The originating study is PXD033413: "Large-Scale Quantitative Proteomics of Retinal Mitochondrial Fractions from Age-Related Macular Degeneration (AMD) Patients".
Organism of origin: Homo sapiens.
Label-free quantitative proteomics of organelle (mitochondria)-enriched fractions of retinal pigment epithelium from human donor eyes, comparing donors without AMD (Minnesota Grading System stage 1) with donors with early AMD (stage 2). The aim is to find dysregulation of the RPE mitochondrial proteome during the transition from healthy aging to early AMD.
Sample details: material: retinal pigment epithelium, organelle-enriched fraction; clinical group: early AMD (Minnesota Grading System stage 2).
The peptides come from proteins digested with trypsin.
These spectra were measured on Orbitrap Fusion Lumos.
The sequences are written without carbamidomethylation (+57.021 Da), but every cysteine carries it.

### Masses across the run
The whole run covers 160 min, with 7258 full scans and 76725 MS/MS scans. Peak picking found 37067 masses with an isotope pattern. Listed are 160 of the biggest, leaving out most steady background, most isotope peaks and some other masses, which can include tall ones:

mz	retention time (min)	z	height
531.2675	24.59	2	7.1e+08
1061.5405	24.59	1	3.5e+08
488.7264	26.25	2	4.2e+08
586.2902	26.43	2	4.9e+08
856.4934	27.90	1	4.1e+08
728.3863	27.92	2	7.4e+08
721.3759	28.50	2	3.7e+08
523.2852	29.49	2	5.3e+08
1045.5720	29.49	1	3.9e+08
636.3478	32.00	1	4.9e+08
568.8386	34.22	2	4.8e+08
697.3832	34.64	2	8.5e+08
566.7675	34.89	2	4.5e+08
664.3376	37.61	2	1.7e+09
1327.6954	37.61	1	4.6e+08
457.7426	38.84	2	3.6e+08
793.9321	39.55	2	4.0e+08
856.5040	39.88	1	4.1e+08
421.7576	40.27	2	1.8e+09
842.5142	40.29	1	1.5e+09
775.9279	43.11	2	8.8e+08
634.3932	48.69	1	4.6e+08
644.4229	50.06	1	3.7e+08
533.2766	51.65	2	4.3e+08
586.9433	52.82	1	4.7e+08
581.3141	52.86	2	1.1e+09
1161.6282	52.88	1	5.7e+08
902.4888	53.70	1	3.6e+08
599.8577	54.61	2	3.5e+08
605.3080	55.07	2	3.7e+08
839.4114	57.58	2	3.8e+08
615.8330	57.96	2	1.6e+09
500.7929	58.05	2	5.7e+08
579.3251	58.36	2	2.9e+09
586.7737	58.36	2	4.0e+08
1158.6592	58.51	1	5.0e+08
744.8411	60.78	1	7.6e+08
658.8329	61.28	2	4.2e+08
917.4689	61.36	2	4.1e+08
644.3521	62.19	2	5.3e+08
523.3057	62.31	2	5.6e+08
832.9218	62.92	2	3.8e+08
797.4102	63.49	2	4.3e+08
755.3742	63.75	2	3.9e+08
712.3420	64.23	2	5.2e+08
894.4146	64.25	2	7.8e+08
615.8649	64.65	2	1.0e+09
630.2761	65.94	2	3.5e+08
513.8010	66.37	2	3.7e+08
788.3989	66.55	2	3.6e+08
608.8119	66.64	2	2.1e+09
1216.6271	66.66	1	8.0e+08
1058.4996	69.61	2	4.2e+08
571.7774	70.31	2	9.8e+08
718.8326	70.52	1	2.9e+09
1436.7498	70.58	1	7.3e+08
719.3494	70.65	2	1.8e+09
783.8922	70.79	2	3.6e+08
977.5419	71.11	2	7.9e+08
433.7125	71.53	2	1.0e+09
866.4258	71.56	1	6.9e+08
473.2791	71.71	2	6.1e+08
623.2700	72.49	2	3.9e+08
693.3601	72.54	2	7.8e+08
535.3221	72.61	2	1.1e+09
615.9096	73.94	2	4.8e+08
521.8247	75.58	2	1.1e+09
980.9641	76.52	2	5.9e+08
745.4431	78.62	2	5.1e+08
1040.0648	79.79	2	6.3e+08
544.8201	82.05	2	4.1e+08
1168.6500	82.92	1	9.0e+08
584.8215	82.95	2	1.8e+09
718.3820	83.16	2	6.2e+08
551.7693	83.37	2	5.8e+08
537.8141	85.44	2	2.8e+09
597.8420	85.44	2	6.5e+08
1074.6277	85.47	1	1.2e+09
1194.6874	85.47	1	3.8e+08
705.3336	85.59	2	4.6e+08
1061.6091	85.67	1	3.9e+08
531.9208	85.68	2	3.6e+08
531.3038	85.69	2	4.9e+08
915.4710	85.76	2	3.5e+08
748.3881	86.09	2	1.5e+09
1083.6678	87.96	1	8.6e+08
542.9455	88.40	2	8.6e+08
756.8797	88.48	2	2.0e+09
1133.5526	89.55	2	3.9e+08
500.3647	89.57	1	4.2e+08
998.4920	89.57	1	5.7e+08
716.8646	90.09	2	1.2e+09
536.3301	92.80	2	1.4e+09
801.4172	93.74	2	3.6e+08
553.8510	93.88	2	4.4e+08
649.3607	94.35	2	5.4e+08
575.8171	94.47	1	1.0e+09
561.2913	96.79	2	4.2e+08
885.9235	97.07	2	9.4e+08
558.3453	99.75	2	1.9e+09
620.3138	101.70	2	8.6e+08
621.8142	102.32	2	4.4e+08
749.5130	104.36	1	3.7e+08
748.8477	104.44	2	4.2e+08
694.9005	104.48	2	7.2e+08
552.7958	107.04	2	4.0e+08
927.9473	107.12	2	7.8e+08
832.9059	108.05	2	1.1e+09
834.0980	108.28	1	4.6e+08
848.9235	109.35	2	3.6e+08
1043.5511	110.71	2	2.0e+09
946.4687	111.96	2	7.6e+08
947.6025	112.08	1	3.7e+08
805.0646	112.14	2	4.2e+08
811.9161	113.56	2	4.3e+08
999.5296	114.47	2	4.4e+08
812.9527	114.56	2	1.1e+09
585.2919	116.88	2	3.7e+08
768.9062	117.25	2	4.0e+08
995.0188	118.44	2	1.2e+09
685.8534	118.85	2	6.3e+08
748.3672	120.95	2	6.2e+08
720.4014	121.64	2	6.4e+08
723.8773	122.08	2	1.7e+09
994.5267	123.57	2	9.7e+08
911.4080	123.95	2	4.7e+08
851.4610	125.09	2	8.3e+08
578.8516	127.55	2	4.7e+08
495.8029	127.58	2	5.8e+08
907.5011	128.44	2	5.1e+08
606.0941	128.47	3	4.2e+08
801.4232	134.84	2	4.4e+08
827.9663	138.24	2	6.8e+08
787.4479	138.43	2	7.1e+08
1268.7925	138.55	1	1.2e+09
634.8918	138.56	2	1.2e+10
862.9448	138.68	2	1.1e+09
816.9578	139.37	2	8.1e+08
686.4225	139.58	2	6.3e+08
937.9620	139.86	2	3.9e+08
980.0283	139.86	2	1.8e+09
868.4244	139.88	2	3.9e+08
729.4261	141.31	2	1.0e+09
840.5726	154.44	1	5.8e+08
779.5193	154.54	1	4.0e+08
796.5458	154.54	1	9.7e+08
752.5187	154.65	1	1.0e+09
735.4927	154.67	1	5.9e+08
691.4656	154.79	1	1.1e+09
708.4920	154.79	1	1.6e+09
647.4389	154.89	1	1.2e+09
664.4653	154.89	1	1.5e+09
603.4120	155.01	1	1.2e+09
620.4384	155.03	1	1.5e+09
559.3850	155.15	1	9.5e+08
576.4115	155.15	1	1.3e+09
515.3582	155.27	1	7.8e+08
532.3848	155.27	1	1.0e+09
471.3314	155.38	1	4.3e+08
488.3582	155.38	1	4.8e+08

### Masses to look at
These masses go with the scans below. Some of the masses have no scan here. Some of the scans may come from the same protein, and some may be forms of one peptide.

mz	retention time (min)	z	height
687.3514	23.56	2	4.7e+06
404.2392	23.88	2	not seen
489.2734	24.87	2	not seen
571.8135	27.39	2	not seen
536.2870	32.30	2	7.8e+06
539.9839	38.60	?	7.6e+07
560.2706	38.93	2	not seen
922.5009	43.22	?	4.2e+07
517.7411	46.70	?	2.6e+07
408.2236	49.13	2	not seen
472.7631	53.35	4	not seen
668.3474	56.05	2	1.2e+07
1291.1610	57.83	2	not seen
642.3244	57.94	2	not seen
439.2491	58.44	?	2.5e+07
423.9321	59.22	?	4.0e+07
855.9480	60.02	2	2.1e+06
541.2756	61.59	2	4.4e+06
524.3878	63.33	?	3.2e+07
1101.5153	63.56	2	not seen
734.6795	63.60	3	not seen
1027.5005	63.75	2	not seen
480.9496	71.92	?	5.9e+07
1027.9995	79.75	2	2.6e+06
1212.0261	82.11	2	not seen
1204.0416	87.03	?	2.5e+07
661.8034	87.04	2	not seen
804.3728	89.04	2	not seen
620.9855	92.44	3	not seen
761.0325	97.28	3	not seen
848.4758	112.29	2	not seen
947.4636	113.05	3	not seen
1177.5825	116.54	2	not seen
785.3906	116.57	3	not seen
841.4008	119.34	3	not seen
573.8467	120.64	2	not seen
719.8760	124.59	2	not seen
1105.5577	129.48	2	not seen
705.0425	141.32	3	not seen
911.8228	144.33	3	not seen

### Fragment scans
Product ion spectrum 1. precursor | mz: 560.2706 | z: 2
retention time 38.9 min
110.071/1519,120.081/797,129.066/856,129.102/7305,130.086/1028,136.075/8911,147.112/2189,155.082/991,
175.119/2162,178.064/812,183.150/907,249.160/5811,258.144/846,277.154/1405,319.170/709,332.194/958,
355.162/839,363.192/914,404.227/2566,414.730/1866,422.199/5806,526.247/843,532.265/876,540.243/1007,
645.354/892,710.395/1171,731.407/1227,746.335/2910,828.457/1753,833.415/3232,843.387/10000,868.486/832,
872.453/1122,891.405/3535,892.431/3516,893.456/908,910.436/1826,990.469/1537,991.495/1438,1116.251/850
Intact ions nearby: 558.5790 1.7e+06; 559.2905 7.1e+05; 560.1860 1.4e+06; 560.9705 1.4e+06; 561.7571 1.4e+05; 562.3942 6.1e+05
Peak annotations: 147.112 y1 +K, 363.192 y3 +SE, 526.247 y4 +Y, 746.335 y6 +GY, 843.387 y7 +P, 422.199 y7^2, 277.154 b2 +YL, 129.102 y1-H2O, 130.086 y1-NH3, 258.144 y2-H2O, 249.160 a2, 155.082 int(PG), 136.075 Y immonium
Peptide call: YLPGYYSEK (very strong)
Source protein: TBC1 domain family member 10A (TBC1D10A, Q9BXI6)

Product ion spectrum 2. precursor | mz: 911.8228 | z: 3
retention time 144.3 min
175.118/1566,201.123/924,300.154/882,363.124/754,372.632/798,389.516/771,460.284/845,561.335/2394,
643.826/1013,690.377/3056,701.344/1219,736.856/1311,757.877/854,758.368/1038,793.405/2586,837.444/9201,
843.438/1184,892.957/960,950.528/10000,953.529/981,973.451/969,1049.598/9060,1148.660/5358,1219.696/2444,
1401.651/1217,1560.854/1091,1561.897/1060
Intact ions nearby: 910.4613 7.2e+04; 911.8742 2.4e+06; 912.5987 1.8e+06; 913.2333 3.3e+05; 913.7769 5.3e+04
Peak annotations: 175.118 y1 +R, 460.284 y4 +ATL, 561.335 y5 +T, 690.377 y6 +E, 837.444 y7 +F, 950.528 y8 +L, 1049.598 y9 +V, 1148.660 y10 +V, 1219.696 y11 +A, 973.451 b8, 643.826 b11^2 +TVL, 1401.651 b12 +D, 701.344 b12^2, 757.877 b13^2 +L, 793.405 b14^2 +A, 201.123 int(TV), 300.154 int(DLA)
Peptide call: IKEDEDDKTVLDLAVVLFETATLR (very strong)
Source protein: Endoplasmin (HSP90B1, P14625)

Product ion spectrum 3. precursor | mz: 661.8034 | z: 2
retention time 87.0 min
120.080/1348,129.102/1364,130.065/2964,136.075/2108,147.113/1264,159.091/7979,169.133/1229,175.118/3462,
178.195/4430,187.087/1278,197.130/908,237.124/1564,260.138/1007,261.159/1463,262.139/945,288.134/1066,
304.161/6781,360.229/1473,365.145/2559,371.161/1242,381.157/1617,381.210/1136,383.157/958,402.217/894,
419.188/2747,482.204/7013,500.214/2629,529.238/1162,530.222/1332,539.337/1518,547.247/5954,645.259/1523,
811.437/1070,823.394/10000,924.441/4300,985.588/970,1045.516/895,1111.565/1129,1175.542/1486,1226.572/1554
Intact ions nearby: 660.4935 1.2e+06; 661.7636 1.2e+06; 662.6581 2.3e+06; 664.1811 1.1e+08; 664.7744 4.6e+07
Peak annotations: 175.118 y1 +R, 304.161 y2 +E, 419.188 y3 +D, 547.247 y4 +Q, 823.394 y6 +YL, 924.441 y7 +T, 500.214 b4, 529.238 y4-H2O, 530.222 y4-NH3, 381.157 b3-H2O, 482.204 b4-H2O, 260.138 int(TW-CO), 288.134 int(TW), 136.075 Y immonium, 159.091 W immonium
Peptide call: [-17.0265]-QTWTYLQDER (very strong)
Source protein: Lanosterol synthase (LSS, P48449)

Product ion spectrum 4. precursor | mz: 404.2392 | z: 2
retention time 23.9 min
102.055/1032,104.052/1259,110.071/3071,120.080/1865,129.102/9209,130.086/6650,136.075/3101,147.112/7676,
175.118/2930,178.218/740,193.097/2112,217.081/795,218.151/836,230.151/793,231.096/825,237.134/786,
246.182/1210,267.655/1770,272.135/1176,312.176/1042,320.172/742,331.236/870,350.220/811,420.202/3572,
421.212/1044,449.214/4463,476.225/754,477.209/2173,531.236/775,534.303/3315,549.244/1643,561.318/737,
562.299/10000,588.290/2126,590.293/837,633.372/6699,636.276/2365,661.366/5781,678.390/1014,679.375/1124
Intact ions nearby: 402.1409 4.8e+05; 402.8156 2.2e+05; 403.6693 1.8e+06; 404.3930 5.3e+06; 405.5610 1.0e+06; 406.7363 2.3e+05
Peak annotations: 147.112 y1 +K, 246.182 y2 +V, 679.375 y6, 562.299 b5, 661.366 b6 +V, 129.102 y1-H2O, 130.086 y1-NH3, 534.303 a5, 633.372 a6, 120.080 F immonium
Peptide call: KNTAFVK (moderate)
Source protein: Regulator of nonsense transcripts 2 (UPF2, Q9HAU5), if the peptide is right

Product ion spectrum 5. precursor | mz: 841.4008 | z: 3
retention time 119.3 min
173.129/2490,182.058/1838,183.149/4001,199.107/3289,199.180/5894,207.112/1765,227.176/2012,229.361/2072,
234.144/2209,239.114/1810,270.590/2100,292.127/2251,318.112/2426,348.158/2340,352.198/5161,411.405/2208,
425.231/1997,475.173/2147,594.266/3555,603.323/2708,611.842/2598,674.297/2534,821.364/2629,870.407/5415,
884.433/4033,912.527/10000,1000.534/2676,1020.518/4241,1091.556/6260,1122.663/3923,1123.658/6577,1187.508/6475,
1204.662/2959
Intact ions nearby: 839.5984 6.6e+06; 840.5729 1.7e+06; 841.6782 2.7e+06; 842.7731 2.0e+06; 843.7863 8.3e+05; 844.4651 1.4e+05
Peak annotations: 234.144 y2 +SK, 1020.518 y9, 1091.556 y10 +A, 352.198 b3 +ITH, 870.407 b7, 1187.508 b10 +MAD, 594.266 b10^2, 318.112 int(MAD)
Peptide call: ITHFNQEMADMIADSLKDDLSK (strong)
Source protein: Lipid droplet-associated hydrolase (LDAH, Q9H6V9)

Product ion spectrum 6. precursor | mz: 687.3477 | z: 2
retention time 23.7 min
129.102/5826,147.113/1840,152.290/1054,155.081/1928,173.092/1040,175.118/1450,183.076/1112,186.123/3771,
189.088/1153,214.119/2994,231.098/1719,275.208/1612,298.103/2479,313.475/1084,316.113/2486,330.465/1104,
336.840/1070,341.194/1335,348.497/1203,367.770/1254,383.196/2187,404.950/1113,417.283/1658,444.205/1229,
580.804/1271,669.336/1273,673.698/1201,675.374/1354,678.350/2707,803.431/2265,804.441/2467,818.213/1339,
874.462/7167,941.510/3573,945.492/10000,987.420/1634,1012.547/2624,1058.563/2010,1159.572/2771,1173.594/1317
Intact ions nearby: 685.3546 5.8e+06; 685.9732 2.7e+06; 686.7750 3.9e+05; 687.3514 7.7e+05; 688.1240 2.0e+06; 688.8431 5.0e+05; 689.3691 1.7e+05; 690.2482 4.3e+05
Peak annotations: 147.113 y1 +K, 275.208 y2 +K, 417.283 y4 +AA, 675.374 y6 +EE, 803.431 y7 +Q, 874.462 y8 +A, 945.492 y9 +A, 1173.594 y11 +DL, 316.113 b3 +EAD, 129.102 y1-H2O, 183.076 b2-H2O, 298.103 b3-H2O, 173.092 a2, 678.350 parent-H2O^2
Peptide call: EADLAAQEEAAKK (very strong)
Source protein: Large ribosomal subunit protein uL11m (MRPL11, Q9Y3B7)

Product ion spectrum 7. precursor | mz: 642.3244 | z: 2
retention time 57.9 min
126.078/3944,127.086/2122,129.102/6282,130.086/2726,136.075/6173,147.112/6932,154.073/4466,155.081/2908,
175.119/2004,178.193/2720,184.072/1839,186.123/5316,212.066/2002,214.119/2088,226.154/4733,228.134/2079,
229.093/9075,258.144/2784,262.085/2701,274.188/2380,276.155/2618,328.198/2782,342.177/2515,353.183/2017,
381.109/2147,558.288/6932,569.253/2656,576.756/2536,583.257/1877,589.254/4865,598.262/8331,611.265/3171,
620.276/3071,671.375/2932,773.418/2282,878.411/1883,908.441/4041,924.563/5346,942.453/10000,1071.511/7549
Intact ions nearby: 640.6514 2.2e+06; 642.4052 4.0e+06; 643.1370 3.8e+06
Peak annotations: nothing assigned
Peptide call: not identified

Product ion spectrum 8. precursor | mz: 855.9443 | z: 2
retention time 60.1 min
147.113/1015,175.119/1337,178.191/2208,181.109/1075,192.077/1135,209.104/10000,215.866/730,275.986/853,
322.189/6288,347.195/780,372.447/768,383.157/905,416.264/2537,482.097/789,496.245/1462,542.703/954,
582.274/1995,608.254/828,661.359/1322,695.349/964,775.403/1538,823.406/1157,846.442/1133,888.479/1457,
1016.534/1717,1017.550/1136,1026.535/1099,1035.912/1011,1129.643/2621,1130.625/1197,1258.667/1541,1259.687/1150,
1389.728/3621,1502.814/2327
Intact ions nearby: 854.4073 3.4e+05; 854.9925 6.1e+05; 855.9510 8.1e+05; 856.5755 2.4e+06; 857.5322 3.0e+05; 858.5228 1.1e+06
Peak annotations: 147.113 y1 +K, 347.195 y3 +AE, 661.359 y7, 775.403 y8 +N, 888.479 y9 +L, 1016.534 y10 +Q, 1129.643 y11 +I, 1258.667 y12 +E, 1389.728 y13 +M, 1502.814 y14 +I, 209.104 b2 +AH, 322.189 b3 +I, 582.274 b5 +ME, 695.349 b6 +I, 823.406 b7 +Q, 181.109 a2
Peptide call: AHIMEIQLNGGTVAEK (very strong)
Source protein: Ribosomal protein uL3-like (RPL3L, Q92901)

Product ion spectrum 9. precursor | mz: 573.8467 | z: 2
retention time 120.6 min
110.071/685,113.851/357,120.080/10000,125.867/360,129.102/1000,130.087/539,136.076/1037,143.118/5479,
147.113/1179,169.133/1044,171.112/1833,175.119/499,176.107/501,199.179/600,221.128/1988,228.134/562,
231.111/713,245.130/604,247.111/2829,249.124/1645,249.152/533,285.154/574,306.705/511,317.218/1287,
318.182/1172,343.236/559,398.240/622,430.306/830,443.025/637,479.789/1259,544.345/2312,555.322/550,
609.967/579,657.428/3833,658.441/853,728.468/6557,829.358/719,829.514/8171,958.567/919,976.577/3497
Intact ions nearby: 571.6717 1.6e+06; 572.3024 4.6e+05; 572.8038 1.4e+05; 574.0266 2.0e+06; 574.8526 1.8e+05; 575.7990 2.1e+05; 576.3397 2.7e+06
Peak annotations: 147.113 y1 +K, 317.218 y3 +GL, 430.306 y4 +L, 544.345 y5 +N, 657.428 y6 +I, 728.468 y7 +A, 829.514 y8 +T, 976.577 y9 +F, 171.112 b2 +GL, 318.182 b3 +F, 129.102 y1-H2O, 130.087 y1-NH3, 958.567 y9-H2O, 479.789 y9-H2O^2, 143.118 a2, 221.128 int(FT-CO), 228.134 int(IN), 231.111 int(FT-H2O), 249.124 int(FT), 285.154 int(NLG), 398.240 int(INLG), 120.080 F immonium
Peptide call: GLFTAINLGLK (very strong)
Source protein: Sphingomyelin phosphodiesterase (SMPD1, P17405)

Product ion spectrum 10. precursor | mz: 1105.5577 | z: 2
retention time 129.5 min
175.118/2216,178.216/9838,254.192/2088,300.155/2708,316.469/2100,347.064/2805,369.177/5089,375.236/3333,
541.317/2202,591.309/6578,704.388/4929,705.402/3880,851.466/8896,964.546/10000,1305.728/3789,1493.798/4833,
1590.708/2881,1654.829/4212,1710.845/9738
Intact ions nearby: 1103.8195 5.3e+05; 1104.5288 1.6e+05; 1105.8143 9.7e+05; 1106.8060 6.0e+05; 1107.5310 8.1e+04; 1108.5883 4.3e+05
Peak annotations: 175.118 y1 +R, 375.236 y3 +VT, 591.309 y5 +TD, 704.388 y6 +L, 851.466 y7 +F, 964.546 y8 +L, 1305.728 y11 +NNI, 1493.798 y13 +ST, 1710.845 y15 +GC, 300.155 b3 +IAD, 369.177 b4-H2O
Peptide call: IADSIGCSTNNILFLTDVTR (very strong)
Source protein: Enolase-phosphatase E1 (ENOPH1, Q9UHY7)

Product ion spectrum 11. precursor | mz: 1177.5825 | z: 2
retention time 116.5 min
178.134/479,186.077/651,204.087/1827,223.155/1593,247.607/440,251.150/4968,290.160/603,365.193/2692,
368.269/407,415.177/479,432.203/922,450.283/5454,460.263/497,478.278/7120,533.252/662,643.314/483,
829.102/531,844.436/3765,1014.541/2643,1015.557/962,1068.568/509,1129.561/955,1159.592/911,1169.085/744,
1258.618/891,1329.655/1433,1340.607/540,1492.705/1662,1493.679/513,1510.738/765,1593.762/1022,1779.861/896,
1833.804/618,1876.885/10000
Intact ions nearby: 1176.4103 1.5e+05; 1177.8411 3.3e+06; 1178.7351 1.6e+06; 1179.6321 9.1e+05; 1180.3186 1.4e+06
Peak annotations: 432.203 y3 +PCR, 533.252 y4 +T, 844.436 y7 +PTL, 1014.541 y9 +AV, 1129.561 y10 +D, 1258.618 y11 +E, 1329.655 y12 +A, 1492.705 y13 +Y, 1593.762 y14 +T, 1779.861 y15 +W, 1876.885 y16 +P, 251.150 b2 +HL, 365.193 b4 +GG, 478.278 b5 +I, 1340.607 b12, 1510.738 b14 +AV, 415.177 y3-NH3, 290.160 b3-H2O, 460.263 b5-H2O, 223.155 a2, 450.283 a5, 1169.085 parent-NH3^2
Peptide call: HLGGIPWTYAEDAVPTLTPCR (very strong)
Source protein: Cytochrome b-c1 complex subunit 1, mitochondrial (UQCRC1, P31930)

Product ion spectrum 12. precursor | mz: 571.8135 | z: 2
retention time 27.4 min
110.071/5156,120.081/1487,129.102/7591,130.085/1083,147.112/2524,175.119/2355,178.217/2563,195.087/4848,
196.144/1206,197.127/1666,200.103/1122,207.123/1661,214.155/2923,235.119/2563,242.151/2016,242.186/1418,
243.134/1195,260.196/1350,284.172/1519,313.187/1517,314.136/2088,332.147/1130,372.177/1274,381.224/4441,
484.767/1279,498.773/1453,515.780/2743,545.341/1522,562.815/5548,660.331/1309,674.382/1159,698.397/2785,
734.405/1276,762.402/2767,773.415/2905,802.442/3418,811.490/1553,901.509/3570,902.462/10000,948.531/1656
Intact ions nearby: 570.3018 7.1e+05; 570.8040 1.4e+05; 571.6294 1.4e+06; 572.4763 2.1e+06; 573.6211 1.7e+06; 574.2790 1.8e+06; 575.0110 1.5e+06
Peak annotations: 147.112 y1 +K, 284.172 y2 +H, 381.224 y3 +P, 698.397 y6 +GFL, 811.490 y7 +L, 948.531 y8 +H, 195.087 b2 +HG, 332.147 b3 +H, 762.402 b7, 129.102 y1-H2O, 130.085 y1-NH3, 314.136 b3-H2O, 734.405 a7, 562.815 parent-H2O^2, 110.071 H immonium, 120.081 F immonium
Peptide call: HGHLGFLPHK (very strong)
Source protein: Ribosomal protein uL3-like (RPL3L, Q92901)

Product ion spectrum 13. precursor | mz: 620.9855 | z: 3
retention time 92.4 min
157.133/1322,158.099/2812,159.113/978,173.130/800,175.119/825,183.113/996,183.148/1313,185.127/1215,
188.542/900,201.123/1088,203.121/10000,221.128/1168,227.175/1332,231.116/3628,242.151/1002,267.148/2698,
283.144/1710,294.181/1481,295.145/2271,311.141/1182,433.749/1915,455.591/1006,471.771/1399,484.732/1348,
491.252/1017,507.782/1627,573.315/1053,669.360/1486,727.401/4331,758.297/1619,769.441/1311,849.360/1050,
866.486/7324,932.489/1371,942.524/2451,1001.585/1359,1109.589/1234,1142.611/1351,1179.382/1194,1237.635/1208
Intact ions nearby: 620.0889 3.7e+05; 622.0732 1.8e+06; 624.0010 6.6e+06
Peak annotations: 294.181 y2 +FK, 769.441 y6, 866.486 y7 +P, 433.749 y7^2, 1109.589 y9 +NE, 1237.635 y10 +Q, 231.116 b2 +MV, 203.121 a2, 573.315 int(PPHQI)
Peptide call: MVFFVQNEPPHQIFK (strong)
Source protein: Dyslexia-associated protein KIAA0319-like protein (KIAA0319L, Q8IZA0)

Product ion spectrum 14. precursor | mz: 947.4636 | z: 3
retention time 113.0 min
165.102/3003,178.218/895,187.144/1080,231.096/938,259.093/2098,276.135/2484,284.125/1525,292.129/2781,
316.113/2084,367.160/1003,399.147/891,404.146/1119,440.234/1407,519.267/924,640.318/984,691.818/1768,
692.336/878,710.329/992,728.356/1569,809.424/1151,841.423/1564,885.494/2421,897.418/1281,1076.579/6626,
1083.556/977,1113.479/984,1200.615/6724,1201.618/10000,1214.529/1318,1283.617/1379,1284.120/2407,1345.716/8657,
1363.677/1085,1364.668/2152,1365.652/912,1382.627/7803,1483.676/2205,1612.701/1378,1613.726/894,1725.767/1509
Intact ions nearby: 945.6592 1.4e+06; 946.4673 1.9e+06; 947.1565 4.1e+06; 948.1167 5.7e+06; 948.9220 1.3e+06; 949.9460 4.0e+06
Peak annotations: nothing assigned
Peptide call: unassigned

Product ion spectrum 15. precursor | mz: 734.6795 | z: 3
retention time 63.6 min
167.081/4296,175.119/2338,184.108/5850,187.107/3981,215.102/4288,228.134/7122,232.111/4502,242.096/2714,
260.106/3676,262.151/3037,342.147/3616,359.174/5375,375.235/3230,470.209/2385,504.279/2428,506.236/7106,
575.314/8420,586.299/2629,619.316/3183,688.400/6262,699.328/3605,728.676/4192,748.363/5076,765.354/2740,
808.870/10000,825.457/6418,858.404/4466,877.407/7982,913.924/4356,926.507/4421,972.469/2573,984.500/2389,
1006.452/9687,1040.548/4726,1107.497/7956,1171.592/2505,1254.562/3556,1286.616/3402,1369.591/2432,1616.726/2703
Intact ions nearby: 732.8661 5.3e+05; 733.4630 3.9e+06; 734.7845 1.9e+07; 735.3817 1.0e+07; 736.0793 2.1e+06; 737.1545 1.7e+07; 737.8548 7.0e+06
Peak annotations: 175.119 y1 +R, 262.151 y2 +S, 375.235 y3 +I, 504.279 y4 +E, 575.314 y5 +A, 688.400 y6 +L, 825.457 y7 +H, 926.507 y8 +T, 1040.548 y9 +N, 1171.592 y10 +M, 1286.616 y11 +D, 765.354 y13^2 +DQ, 1616.726 y14 +S, 808.870 y14^2, 858.404 y15^2 +V, 260.106 b2 +QM, 359.174 b3 +V, 586.299 b5 +QV, 699.328 y12-NH3^2, 913.924 y16-NH3^2, 242.096 b2-H2O, 342.147 b3-NH3, 470.209 b4-NH3, 232.111 a2, 728.676 parent-H2O^3, 187.107 int(VS), 228.134 int(VQ)
Peptide call: QMVQVSDQDMNTHLAEISR (very strong)
Source protein: Plexin-B2 (PLXNB2, O15031)

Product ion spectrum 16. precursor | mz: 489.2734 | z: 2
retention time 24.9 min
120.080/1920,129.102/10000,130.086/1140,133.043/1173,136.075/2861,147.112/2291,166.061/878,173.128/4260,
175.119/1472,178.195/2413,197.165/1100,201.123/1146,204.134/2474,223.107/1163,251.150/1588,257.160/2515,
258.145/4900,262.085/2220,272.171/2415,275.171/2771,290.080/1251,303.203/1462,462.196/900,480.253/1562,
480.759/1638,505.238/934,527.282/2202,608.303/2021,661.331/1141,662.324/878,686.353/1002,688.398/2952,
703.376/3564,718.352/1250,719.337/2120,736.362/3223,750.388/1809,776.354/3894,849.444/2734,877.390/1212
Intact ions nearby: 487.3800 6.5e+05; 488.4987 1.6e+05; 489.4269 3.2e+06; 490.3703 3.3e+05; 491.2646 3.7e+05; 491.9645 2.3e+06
Peak annotations: 147.112 y1 +K, 275.171 y2 +Q, 608.303 y5 +FAD, 736.362 y6 +Q, 849.444 y7 +I, 703.376 b6, 129.102 y1-H2O, 130.086 y1-NH3, 257.160 y2-H2O, 258.145 y2-NH3, 718.352 y6-H2O, 719.337 y6-NH3, 686.353 b6-NH3, 480.759 parent-NH3^2, 462.196 int(QFAD), 120.080 F immonium
Peptide call: KIQFADQK (very strong)
Source protein: a variant or close relative of Adenosylhomocysteinase 3 (AHCYL2, Q96HN2)

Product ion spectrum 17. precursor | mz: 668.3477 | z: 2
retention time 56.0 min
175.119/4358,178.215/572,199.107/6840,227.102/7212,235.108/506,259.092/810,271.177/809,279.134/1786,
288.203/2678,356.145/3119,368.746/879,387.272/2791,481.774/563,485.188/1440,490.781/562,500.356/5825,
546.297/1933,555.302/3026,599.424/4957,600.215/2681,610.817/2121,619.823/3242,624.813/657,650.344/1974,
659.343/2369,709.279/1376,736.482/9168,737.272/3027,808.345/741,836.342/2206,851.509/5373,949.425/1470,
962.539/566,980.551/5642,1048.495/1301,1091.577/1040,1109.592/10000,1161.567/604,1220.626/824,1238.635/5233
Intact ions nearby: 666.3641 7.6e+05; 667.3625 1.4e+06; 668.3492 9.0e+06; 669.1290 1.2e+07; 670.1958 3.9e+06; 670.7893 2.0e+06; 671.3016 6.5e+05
Peak annotations: 175.119 y1 +R, 288.203 y2 +L, 387.272 y3 +V, 500.356 y4 +L, 599.424 y5 +V, 736.482 y6 +H, 368.746 y6^2, 851.509 y7 +D, 980.551 y8 +E, 490.781 y8^2, 1109.592 y9 +E, 555.302 y9^2, 1238.635 y10 +E, 619.823 y10^2, 227.102 b2 +PE, 356.145 b3 +E, 485.188 b4 +E, 600.215 b5 +D, 737.272 b6 +H, 836.342 b7 +V, 949.425 b8 +L, 1048.495 b9 +V, 271.177 y2-NH3, 962.539 y8-H2O, 481.774 y8-H2O^2, 1091.577 y9-H2O, 546.297 y9-H2O^2, 1220.626 y10-H2O, 610.817 y10-H2O^2, 199.107 a2, 709.279 a6, 808.345 a7, 659.343 parent-H2O^2, 259.092 int(EE)
Peptide call: PEEEDHVLVLR (very strong)
Source protein: Protein disulfide-isomerase (P4HB, P07237)

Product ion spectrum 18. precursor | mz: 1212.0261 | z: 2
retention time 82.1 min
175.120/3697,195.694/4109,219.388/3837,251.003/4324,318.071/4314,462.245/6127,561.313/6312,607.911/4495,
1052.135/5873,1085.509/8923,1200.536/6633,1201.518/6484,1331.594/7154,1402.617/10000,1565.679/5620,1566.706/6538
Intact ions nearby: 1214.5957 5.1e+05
Peak annotations: 175.120 y1 +R, 462.245 y3 +TW, 561.313 y4 +V, 1085.509 y9, 1200.536 y10 +D, 1402.617 y12 +AM, 1565.679 y13 +Y
Peptide call: SEGGLGGNWYAMDNSGEHVTWR (strong)
Source protein: Cation-independent mannose-6-phosphate receptor (IGF2R, P11717)

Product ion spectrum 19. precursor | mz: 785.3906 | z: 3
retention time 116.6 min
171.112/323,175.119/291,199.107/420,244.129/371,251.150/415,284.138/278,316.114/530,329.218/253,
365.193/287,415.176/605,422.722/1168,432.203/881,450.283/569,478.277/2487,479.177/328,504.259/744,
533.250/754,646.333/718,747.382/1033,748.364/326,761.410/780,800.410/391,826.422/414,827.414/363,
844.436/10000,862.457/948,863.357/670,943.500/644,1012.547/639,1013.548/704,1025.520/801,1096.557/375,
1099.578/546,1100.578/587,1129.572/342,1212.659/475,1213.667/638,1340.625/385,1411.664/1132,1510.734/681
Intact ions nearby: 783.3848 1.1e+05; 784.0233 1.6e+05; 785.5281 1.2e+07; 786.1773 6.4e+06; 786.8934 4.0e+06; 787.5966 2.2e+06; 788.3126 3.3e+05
Same neutral mass as scan 11, at another charge and at about the same time. Shared peaks include that scan's b4, b5, b12, b14, y3, y4, y7 and y10.
Peak annotations: 175.119 y1 +R, 432.203 y3 +PC, 533.250 y4 +T, 646.333 y5 +L, 747.382 y6 +T, 844.436 y7 +P, 422.722 y7^2, 943.500 y8 +V, 1129.572 y10 +DA, 251.150 b2 +HL, 365.193 b4 +GG, 478.277 b5 +I, 761.410 b7 +PW, 862.457 b8 +T, 1025.520 b9 +Y, 1096.557 b10 +A, 1340.625 b12 +ED, 1411.664 b13 +A, 1510.734 b14 +V, 415.176 y3-NH3, 826.422 y7-H2O, 827.414 y7-NH3, 504.259 b9-H2O^2, 450.283 a5, 171.112 int(LG), 199.107 int(PT), 284.138 int(PW), 316.114 int(AED), 479.177 int(YAED)
Peptide call: HLGGIPWTYAEDAVPTLTPCR (very strong)
Source protein: Cytochrome b-c1 complex subunit 1, mitochondrial (UQCRC1, P31930)

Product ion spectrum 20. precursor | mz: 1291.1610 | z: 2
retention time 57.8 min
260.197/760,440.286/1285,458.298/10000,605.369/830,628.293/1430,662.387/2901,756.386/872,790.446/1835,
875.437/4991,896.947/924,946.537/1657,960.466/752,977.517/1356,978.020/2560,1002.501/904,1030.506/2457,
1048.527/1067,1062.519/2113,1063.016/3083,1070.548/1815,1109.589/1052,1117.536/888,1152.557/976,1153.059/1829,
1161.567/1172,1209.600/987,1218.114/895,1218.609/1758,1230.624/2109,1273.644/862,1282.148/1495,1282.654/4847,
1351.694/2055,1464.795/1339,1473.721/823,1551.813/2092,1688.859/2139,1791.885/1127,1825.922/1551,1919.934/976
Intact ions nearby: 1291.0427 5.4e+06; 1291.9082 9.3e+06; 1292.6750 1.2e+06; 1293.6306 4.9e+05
Peak annotations: 260.197 y2 +IK, 458.298 y4 +PT, 605.369 y5 +F, 662.387 y6 +G, 790.446 y7 +Q, 946.537 y9 +GV, 1109.589 y10 +Y, 1351.694 y13 +GGQ, 1464.795 y14 +L, 1551.813 y15 +S, 1688.859 y16 +H, 1825.922 y17 +H, 977.517 y18^2 +K, 1070.548 y20^2 +AD, 628.293 b7, 756.386 b8 +K, 1030.506 b10 +HH, 1117.536 b11 +S, 1230.624 b12 +L, 1791.885 b18, 1919.934 b19 +Q, 960.466 b19^2, 1062.519 b21^2 +GF, 1161.567 b23^2 +PT, 1218.114 b24^2 +I, 440.286 y4-H2O, 875.437 b9-H2O, 1152.557 b23-H2O^2, 1153.059 b23-NH3^2, 1209.600 b24-NH3^2, 1282.148 parent-H2O^2, 1282.654 parent-NH3^2, 978.020 y18^2 iso1, 1063.016 b21^2 iso1, 1218.609 b24^2 iso1
Peptide call: VGAVDADKHHSLGGQYGVQGFPTIK (very strong)
Source protein: Protein disulfide-isomerase A6 (PDIA6, Q15084)

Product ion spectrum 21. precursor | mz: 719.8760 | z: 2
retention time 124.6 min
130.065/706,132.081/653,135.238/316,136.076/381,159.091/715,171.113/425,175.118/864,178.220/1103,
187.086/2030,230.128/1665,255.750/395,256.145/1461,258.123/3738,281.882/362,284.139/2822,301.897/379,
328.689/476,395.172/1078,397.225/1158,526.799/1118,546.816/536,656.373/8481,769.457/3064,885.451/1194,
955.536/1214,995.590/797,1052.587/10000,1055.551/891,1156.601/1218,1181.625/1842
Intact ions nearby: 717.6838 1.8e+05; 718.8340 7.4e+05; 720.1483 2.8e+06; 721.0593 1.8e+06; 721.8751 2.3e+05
Peak annotations: 175.118 y1 +R, 656.373 y6, 328.689 y6^2, 769.457 y7 +L, 955.536 y8 +W, 1052.587 y9 +P, 526.799 y9^2, 1181.625 y10 +E, 258.123 b2 +AW, 230.128 a2, 256.145 int(PW-CO), 284.139 int(PW), 397.225 int(PWL), 159.091 W immonium
Peptide call: AWEPWLPAEALR (very strong)
Source protein: Sphingomyelin phosphodiesterase (SMPD1, P17405)

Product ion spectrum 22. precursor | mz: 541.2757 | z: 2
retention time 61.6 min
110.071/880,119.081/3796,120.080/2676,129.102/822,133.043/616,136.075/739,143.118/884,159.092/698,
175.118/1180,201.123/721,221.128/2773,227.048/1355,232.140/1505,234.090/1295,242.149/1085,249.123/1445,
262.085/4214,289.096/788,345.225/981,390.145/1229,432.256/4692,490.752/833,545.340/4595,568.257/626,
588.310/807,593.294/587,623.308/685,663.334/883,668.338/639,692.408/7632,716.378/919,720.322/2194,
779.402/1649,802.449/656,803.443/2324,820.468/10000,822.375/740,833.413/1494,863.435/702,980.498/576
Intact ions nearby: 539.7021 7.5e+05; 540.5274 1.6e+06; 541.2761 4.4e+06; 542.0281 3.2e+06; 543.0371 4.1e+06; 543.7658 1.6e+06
Peak annotations: 175.118 y1 +R, 232.140 y2 +G, 345.225 y3 +I, 432.256 y4 +S, 545.340 y5 +L, 692.408 y6 +F, 820.468 y7 +Q, 980.498 y8 +C, 490.752 y8^2, 262.085 b2 +TC, 390.145 b3 +Q, 802.449 y7-H2O, 803.443 y7-NH3, 234.090 a2, 201.123 int(LS), 289.096 int(CQ), 120.080 F immonium, 133.043 C(cam) immonium
Peptide call: TCQFLSIGR (very strong)
Source protein: Required for meiotic nuclear division protein 1 homolog (RMND1, Q9NWS8)

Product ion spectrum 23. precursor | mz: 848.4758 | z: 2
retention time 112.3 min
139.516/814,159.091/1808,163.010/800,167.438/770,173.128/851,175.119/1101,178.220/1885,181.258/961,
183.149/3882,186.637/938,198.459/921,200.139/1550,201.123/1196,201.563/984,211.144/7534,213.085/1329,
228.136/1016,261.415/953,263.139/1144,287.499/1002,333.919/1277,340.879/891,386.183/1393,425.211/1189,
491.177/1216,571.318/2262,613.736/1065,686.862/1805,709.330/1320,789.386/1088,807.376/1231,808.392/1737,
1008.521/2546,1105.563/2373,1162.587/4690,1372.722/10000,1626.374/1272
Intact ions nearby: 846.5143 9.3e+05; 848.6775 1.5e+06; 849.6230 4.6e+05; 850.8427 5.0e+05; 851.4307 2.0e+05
Peak annotations: 175.119 y1 +R, 709.330 y6, 808.392 y7 +V, 1008.521 y9 +TV, 1105.563 y10 +P, 1162.587 y11 +G, 1372.722 y13 +PL, 686.862 y13^2, 211.144 b2 +PL, 183.149 a2, 173.128 int(TV-CO), 200.139 int(VQ-CO), 201.123 int(TV), 228.136 int(VQ)
Peptide call: PLIPLGPTVVQTSMSR (very strong)
Source protein: Protein ABHD14A (ABHD14A, Q9BUJ0)

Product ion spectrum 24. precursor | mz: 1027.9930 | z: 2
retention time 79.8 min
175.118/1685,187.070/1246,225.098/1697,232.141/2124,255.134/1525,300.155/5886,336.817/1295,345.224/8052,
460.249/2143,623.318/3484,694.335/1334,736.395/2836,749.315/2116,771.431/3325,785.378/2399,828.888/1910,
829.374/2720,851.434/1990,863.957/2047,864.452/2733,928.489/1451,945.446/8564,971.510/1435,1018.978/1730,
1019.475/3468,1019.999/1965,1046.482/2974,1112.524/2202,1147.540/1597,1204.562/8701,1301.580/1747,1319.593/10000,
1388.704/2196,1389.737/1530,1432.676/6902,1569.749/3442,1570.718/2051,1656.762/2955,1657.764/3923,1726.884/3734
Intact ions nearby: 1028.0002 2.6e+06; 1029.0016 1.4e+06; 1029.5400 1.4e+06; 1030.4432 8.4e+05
Peak annotations: 175.118 y1 +R, 232.141 y2 +G, 345.224 y3 +I, 460.249 y4 +D, 749.315 y6 +CE, 945.446 y8 +PV, 1046.482 y9 +T, 1147.540 y10 +T, 1204.562 y11 +G, 1319.593 y12 +D, 1432.676 y13 +L, 1569.749 y14 +H, 785.378 y14^2, 1656.762 y15 +S, 828.888 y15^2, 187.070 b2 +N[+0.9840]A, 300.155 b3 +L, 623.318 b6 +VSH, 736.395 b7 +L, 851.434 b8 +D, 1301.580 y12-H2O, 1018.978 parent-H2O^2, 1019.475 parent-NH3^2, 225.098 int(SH), 1657.764 y15 iso1
Peptide call: N[+0.9840]ALVSHLDGTTPVCEDIGR (strong)
Source protein: Cytochrome b-c1 complex subunit 1, mitochondrial (UQCRC1, P31930)

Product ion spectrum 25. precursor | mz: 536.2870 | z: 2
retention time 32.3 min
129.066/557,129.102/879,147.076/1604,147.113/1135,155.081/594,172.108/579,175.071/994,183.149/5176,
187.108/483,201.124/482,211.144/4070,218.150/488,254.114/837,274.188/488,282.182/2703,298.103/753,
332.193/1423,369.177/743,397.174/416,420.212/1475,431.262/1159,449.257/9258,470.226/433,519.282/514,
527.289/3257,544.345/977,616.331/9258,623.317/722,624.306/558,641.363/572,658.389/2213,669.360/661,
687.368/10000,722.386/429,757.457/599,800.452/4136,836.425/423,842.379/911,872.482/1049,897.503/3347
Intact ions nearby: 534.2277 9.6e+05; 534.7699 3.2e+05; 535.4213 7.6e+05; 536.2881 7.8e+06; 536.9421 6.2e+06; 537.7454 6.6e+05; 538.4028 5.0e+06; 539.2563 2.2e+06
Peak annotations: 147.113 y1 +K, 420.212 y4 +SGE, 519.282 y5 +V, 616.331 y6 +P, 687.368 y7 +A, 800.452 y8 +L, 897.503 y9 +P, 449.257 y9^2, 175.071 b2 +SS, 129.102 y1-H2O, 669.360 y7-H2O, 254.114 b3-H2O, 147.076 a2, 183.149 int(PL-CO), 187.108 int(VS), 211.144 int(PL), 282.182 int(PLA), 470.226 int(PVSGE)
Peptide call: SSPLAPVSGEK (very strong)
Source protein: Lipase maturation factor 2 (LMF2, Q9BU23)
Probably co-isolated: QADVNLVNAK/2 at m/z 536.29, with 218.150 y2, 332.193 y3, 431.262 y4, 544.345 y5, 658.389 y6, 757.457 y7, 872.482 y8

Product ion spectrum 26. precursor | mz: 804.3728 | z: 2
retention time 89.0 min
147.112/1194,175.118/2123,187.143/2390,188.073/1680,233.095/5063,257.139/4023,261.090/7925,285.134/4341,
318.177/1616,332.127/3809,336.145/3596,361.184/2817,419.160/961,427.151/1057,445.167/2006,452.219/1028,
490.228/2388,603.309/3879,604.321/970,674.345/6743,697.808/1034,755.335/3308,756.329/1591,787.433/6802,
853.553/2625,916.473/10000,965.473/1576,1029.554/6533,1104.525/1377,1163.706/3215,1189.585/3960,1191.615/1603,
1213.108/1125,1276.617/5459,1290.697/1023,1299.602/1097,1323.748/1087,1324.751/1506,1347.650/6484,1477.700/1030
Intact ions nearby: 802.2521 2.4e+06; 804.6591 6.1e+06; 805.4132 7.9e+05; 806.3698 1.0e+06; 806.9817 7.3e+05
Peak annotations: 175.118 y1 +R, 361.184 y3 +GE, 490.228 y4 +E, 603.309 y5 +L, 674.345 y6 +A, 787.433 y7 +L, 916.473 y8 +E, 1029.554 y9 +L, 1189.585 y10 +C, 1276.617 y11 +S, 1347.650 y12 +A, 261.090 b2 +ME, 332.127 b3 +A, 419.160 b4 +S, 233.095 a2
Peptide call: MEASCLELALEGER (very strong)
Source protein: G-protein-signaling modulator 1 (GPSM1, Q86YR5) (or a close relative)

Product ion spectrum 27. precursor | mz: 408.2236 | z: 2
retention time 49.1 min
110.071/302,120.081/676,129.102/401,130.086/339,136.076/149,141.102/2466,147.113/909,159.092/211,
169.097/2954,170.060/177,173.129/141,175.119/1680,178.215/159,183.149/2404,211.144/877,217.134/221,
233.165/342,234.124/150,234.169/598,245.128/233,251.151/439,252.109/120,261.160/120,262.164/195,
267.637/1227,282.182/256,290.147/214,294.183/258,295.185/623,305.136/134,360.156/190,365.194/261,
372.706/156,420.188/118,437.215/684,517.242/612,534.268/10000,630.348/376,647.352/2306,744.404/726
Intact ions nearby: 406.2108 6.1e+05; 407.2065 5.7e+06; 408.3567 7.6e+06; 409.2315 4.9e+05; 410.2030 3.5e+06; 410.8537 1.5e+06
Peak annotations: 175.119 y1 +R, 290.147 y2 +D, 437.215 y3 +F, 534.268 y4 +P, 267.637 y4^2, 647.352 y5 +L, 744.404 y6 +P, 372.706 y6^2, 169.097 b2 +AP, 282.182 b3 +L, 420.188 y3-NH3, 517.242 y4-NH3, 141.102 a2, 183.149 int(PL-CO), 211.144 int(PL), 217.134 int(PF-CO), 245.128 int(PF), 360.156 int(PFD), 120.081 F immonium
Peptide call: APLPFDR (very strong)
Source protein: Complement C1q tumor necrosis factor-related protein 5 (C1QTNF5, Q9BXJ0)

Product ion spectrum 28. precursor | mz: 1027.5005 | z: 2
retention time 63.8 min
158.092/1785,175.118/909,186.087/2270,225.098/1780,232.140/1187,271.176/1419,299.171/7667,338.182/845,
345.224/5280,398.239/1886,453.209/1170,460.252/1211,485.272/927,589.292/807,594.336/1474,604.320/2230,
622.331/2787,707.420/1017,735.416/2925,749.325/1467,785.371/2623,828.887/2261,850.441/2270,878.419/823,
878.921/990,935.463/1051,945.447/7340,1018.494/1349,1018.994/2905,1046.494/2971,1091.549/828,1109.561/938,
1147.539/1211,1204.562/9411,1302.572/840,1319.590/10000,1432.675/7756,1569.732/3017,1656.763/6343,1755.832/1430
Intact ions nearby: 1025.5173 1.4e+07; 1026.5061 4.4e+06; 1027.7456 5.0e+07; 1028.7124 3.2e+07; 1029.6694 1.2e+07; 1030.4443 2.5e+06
Against scan 24, this peptide measures about 0.98 Da lighter. Recurring here: scan 24's y10, y11, y12, y13, y14, y14^2, y15 and y15^2. Moved by the same mass: scan 24's b2 to 186.087, b3 to 299.171, b6 to 622.331, b7 to 735.416, b8 to 850.441.
Peak annotations: 175.118 y1 +R, 232.140 y2 +G, 345.224 y3 +I, 460.252 y4 +D, 589.292 y5 +E, 749.325 y6 +C, 945.447 y8 +PV, 1046.494 y9 +T, 1147.539 y10 +T, 1204.562 y11 +G, 1319.590 y12 +D, 1432.675 y13 +L, 1569.732 y14 +H, 785.371 y14^2, 1656.763 y15 +S, 828.887 y15^2, 1755.832 y16 +V, 878.419 y16^2, 186.087 b2 +NA, 299.171 b3 +L, 398.239 b4 +V, 485.272 b5 +S, 622.331 b6 +H, 735.416 b7 +L, 850.441 b8 +D, 1109.561 b11 +GTT, 1302.572 y12-NH3, 604.320 b6-H2O, 1091.549 b11-H2O, 158.092 a2, 271.176 a3, 594.336 a6, 707.420 a7, 1018.494 parent-H2O^2, 1018.994 parent-NH3^2, 225.098 int(SH), 338.182 int(SHL), 453.209 int(SHLD), 878.921 y16^2 iso1
Peptide call: NALVSHLDGTTPVCEDIGR (very strong)
Source protein: Cytochrome b-c1 complex subunit 1, mitochondrial (UQCRC1, P31930)

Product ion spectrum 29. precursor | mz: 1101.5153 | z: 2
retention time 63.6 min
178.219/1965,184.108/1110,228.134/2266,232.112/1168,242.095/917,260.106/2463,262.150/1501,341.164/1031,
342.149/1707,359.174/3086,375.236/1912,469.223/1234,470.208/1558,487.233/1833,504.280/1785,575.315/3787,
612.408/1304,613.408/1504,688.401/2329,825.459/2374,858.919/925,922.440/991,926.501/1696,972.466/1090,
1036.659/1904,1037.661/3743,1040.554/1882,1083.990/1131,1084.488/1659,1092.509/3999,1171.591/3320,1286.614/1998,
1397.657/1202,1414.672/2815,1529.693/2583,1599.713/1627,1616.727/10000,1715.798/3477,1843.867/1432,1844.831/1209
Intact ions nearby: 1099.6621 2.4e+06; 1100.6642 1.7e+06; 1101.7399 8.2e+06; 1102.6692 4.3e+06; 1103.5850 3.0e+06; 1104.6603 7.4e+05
The same neutral mass as scan 15, in a different charge state and at about the same time. The peaks in common include scan 15's y5, y6, y7, y8, y9, y10, y11 and y14.
Peak annotations: 262.150 y2 +SR, 375.236 y3 +I, 504.280 y4 +E, 575.315 y5 +A, 688.401 y6 +L, 825.459 y7 +H, 926.501 y8 +T, 1040.554 y9 +N, 1171.591 y10 +M, 1286.614 y11 +D, 1414.672 y12 +Q, 1529.693 y13 +D, 1616.727 y14 +S, 1715.798 y15 +V, 1843.867 y16 +Q, 922.440 y16^2, 260.106 b2 +QM, 359.174 b3 +V, 487.233 b4 +Q, 1397.657 y12-NH3, 1599.713 y14-NH3, 242.095 b2-H2O, 341.164 b3-H2O, 342.149 b3-NH3, 469.223 b4-H2O, 470.208 b4-NH3, 232.112 a2, 1092.509 parent-H2O^2, 228.134 int(VQ)
Peptide call: QMVQVSDQDMNTHLAEISR (very strong)
Source protein: Plexin-B2 (PLXNB2, O15031)

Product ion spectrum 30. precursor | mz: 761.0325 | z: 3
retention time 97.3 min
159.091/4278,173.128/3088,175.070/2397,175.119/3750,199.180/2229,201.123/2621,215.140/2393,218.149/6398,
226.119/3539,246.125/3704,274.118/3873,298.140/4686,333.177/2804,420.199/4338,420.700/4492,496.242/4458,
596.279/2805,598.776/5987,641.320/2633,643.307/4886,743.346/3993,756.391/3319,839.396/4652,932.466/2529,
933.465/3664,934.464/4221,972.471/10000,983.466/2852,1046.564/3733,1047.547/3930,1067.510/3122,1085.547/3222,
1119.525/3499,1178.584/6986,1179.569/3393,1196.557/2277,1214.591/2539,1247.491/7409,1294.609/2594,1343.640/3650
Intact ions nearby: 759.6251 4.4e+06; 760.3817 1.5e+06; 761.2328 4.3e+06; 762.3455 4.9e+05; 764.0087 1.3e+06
Peak annotations: 218.149 y2 +AK, 333.177 y3 +D, 496.242 y4 +Y, 643.307 y5 +F, 756.391 y6 +L, 972.471 y8 +SE, 1085.547 y9 +I, 1214.591 y10 +E, 1343.640 y11 +E, 983.466 y16^2, 839.396 b7, 420.199 b7^2, 1067.510 b9 +VE, 1196.557 b10 +E, 598.776 b10^2, 201.123 y2-NH3, 298.140 b3-H2O, 175.070 a2, 420.700 b7^2 iso1
Peptide call: DSIEKEHVEEISELFYDAK (very strong)
Source protein: RuvB-like 1 (RUVBL1, Q9Y265)

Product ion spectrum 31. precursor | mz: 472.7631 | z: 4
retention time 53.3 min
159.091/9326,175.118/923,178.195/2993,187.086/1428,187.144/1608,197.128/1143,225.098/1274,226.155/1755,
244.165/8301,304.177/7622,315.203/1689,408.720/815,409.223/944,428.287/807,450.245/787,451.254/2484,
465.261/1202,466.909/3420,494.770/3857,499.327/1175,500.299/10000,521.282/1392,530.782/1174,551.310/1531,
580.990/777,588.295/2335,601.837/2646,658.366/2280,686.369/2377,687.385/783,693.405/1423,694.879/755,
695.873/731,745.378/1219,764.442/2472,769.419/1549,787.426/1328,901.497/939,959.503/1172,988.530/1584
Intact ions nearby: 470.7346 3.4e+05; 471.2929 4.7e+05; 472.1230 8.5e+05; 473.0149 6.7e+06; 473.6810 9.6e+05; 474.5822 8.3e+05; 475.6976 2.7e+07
Peak annotations: 244.165 y2 +PK, 315.203 y3 +A, 428.287 y4 +L, 499.327 y5 +A, 693.405 y7 +GH, 764.442 y8 +A, 901.497 y9 +H, 451.254 y9^2, 988.530 y10 +S, 494.770 y10^2, 551.310 y11^2 +I, 601.837 y12^2 +T, 694.879 y13^2 +W, 304.177 b2 +RF, 500.299 b4 +PV, 787.426 b6 +WT, 226.155 y2-H2O, 769.419 b6-H2O, 197.128 int(PV), 225.098 int(SH), 409.223 int(ISHA), 159.091 W immonium
Peptide call: RFPVWTISHAGHALAPK (very strong)
Source protein: Lipid droplet-associated hydrolase (LDAH, Q9H6V9)

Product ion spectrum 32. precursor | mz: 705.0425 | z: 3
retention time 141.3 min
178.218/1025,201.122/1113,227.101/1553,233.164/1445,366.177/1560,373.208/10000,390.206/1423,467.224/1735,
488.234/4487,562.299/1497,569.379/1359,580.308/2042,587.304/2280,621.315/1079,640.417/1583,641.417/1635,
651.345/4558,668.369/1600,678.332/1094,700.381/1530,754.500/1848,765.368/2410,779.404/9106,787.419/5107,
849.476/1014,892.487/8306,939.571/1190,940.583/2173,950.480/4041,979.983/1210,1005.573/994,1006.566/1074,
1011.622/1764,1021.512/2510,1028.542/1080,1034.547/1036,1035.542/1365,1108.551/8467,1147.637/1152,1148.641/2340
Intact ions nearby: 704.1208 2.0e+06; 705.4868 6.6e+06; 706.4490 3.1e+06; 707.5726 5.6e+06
Peak annotations: 373.208 y3 +PEK, 488.234 y4 +D, 587.304 y5 +V, 700.381 y6 +L, 787.419 y7 +S, 950.480 y8 +Y, 1021.512 y9 +A, 1108.551 y10 +S, 366.177 b3 +DIH, 467.224 b4 +T, 580.308 b5 +L, 651.345 b6 +A, 779.404 b7 +Q, 390.206 b7^2, 892.487 b8 +L, 1005.573 b9 +I, 562.299 b5-H2O, 201.122 a2, 227.101 int(PE)
Peptide call: DIHTLAQLISAYSLVDPEK (very strong)
Source protein: Signal recognition particle subunit SRP72 (SRP72, O76094)

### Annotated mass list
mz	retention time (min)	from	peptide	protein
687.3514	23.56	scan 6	EADLAAQEEAAKK	MRPL11
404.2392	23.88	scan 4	KNTAFVK (uncertain)	UPF2, if the peptide is right
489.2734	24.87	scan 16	KIQFADQK	a variant or close relative of AHCYL2
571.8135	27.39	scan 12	HGHLGFLPHK	RPL3L
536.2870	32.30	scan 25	SSPLAPVSGEK	LMF2
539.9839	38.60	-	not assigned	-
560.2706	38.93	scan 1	YLPGYYSEK	TBC1D10A
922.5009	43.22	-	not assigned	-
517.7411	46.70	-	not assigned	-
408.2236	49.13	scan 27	APLPFDR	C1QTNF5
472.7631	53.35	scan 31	RFPVWTISHAGHALAPK	LDAH
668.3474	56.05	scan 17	PEEEDHVLVLR	P4HB
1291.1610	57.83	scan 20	VGAVDADKHHSLGGQYGVQGFPTIK	PDIA6
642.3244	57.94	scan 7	not assigned	-
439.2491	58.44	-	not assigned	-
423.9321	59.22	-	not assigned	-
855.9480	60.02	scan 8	AHIMEIQLNGGTVAEK	RPL3L
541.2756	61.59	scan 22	TCQFLSIGR	RMND1
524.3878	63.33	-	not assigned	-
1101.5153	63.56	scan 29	QMVQVSDQDMNTHLAEISR	PLXNB2
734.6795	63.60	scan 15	QMVQVSDQDMNTHLAEISR	PLXNB2
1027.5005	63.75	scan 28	NALVSHLDGTTPVCEDIGR	UQCRC1
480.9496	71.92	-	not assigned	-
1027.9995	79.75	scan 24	N[+0.9840]ALVSHLDGTTPVCEDIGR	UQCRC1
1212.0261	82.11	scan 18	SEGGLGGNWYAMDNSGEHVTWR	IGF2R
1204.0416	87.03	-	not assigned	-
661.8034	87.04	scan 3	[-17.0265]-QTWTYLQDER	LSS
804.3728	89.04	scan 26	MEASCLELALEGER	GPSM1 (or a close relative)
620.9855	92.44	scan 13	MVFFVQNEPPHQIFK	KIAA0319L
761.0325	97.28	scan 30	DSIEKEHVEEISELFYDAK	RUVBL1
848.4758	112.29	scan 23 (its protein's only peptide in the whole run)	PLIPLGPTVVQTSMSR	ABHD14A (rests on one peptide)
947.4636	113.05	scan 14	not assigned	-
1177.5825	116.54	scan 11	HLGGIPWTYAEDAVPTLTPCR	UQCRC1
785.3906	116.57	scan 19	HLGGIPWTYAEDAVPTLTPCR	UQCRC1
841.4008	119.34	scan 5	ITHFNQEMADMIADSLKDDLSK	LDAH
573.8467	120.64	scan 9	GLFTAINLGLK	SMPD1
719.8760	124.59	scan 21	AWEPWLPAEALR	SMPD1
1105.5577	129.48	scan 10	IADSIGCSTNNILFLTDVTR	ENOPH1
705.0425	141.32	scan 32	DIHTLAQLISAYSLVDPEK	SRP72
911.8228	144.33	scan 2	IKEDEDDKTVLDLAVVLFETATLR	HSP90B1

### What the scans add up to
- Scans 5 and 31: 2 peptides of Lipid droplet-associated hydrolase (LDAH, Q9H6V9). These scans cover residues 74-90 and 303-324 of its 325 residues.
- Scans 8 and 12: 2 peptides of Ribosomal protein uL3-like (RPL3L, Q92901). These scans cover residues 11-20 and 178-193 of its 407 residues.
- Scans 9 and 21: 2 peptides of Sphingomyelin phosphodiesterase (SMPD1, P17405). These scans cover residues 96-106 and 350-361 of its 631 residues.
- Scans 11, 19, 24 and 28: 2 peptides of Cytochrome b-c1 complex subunit 1, mitochondrial (UQCRC1, P31930). These scans cover residues 249-269 and 397-415 of its 480 residues.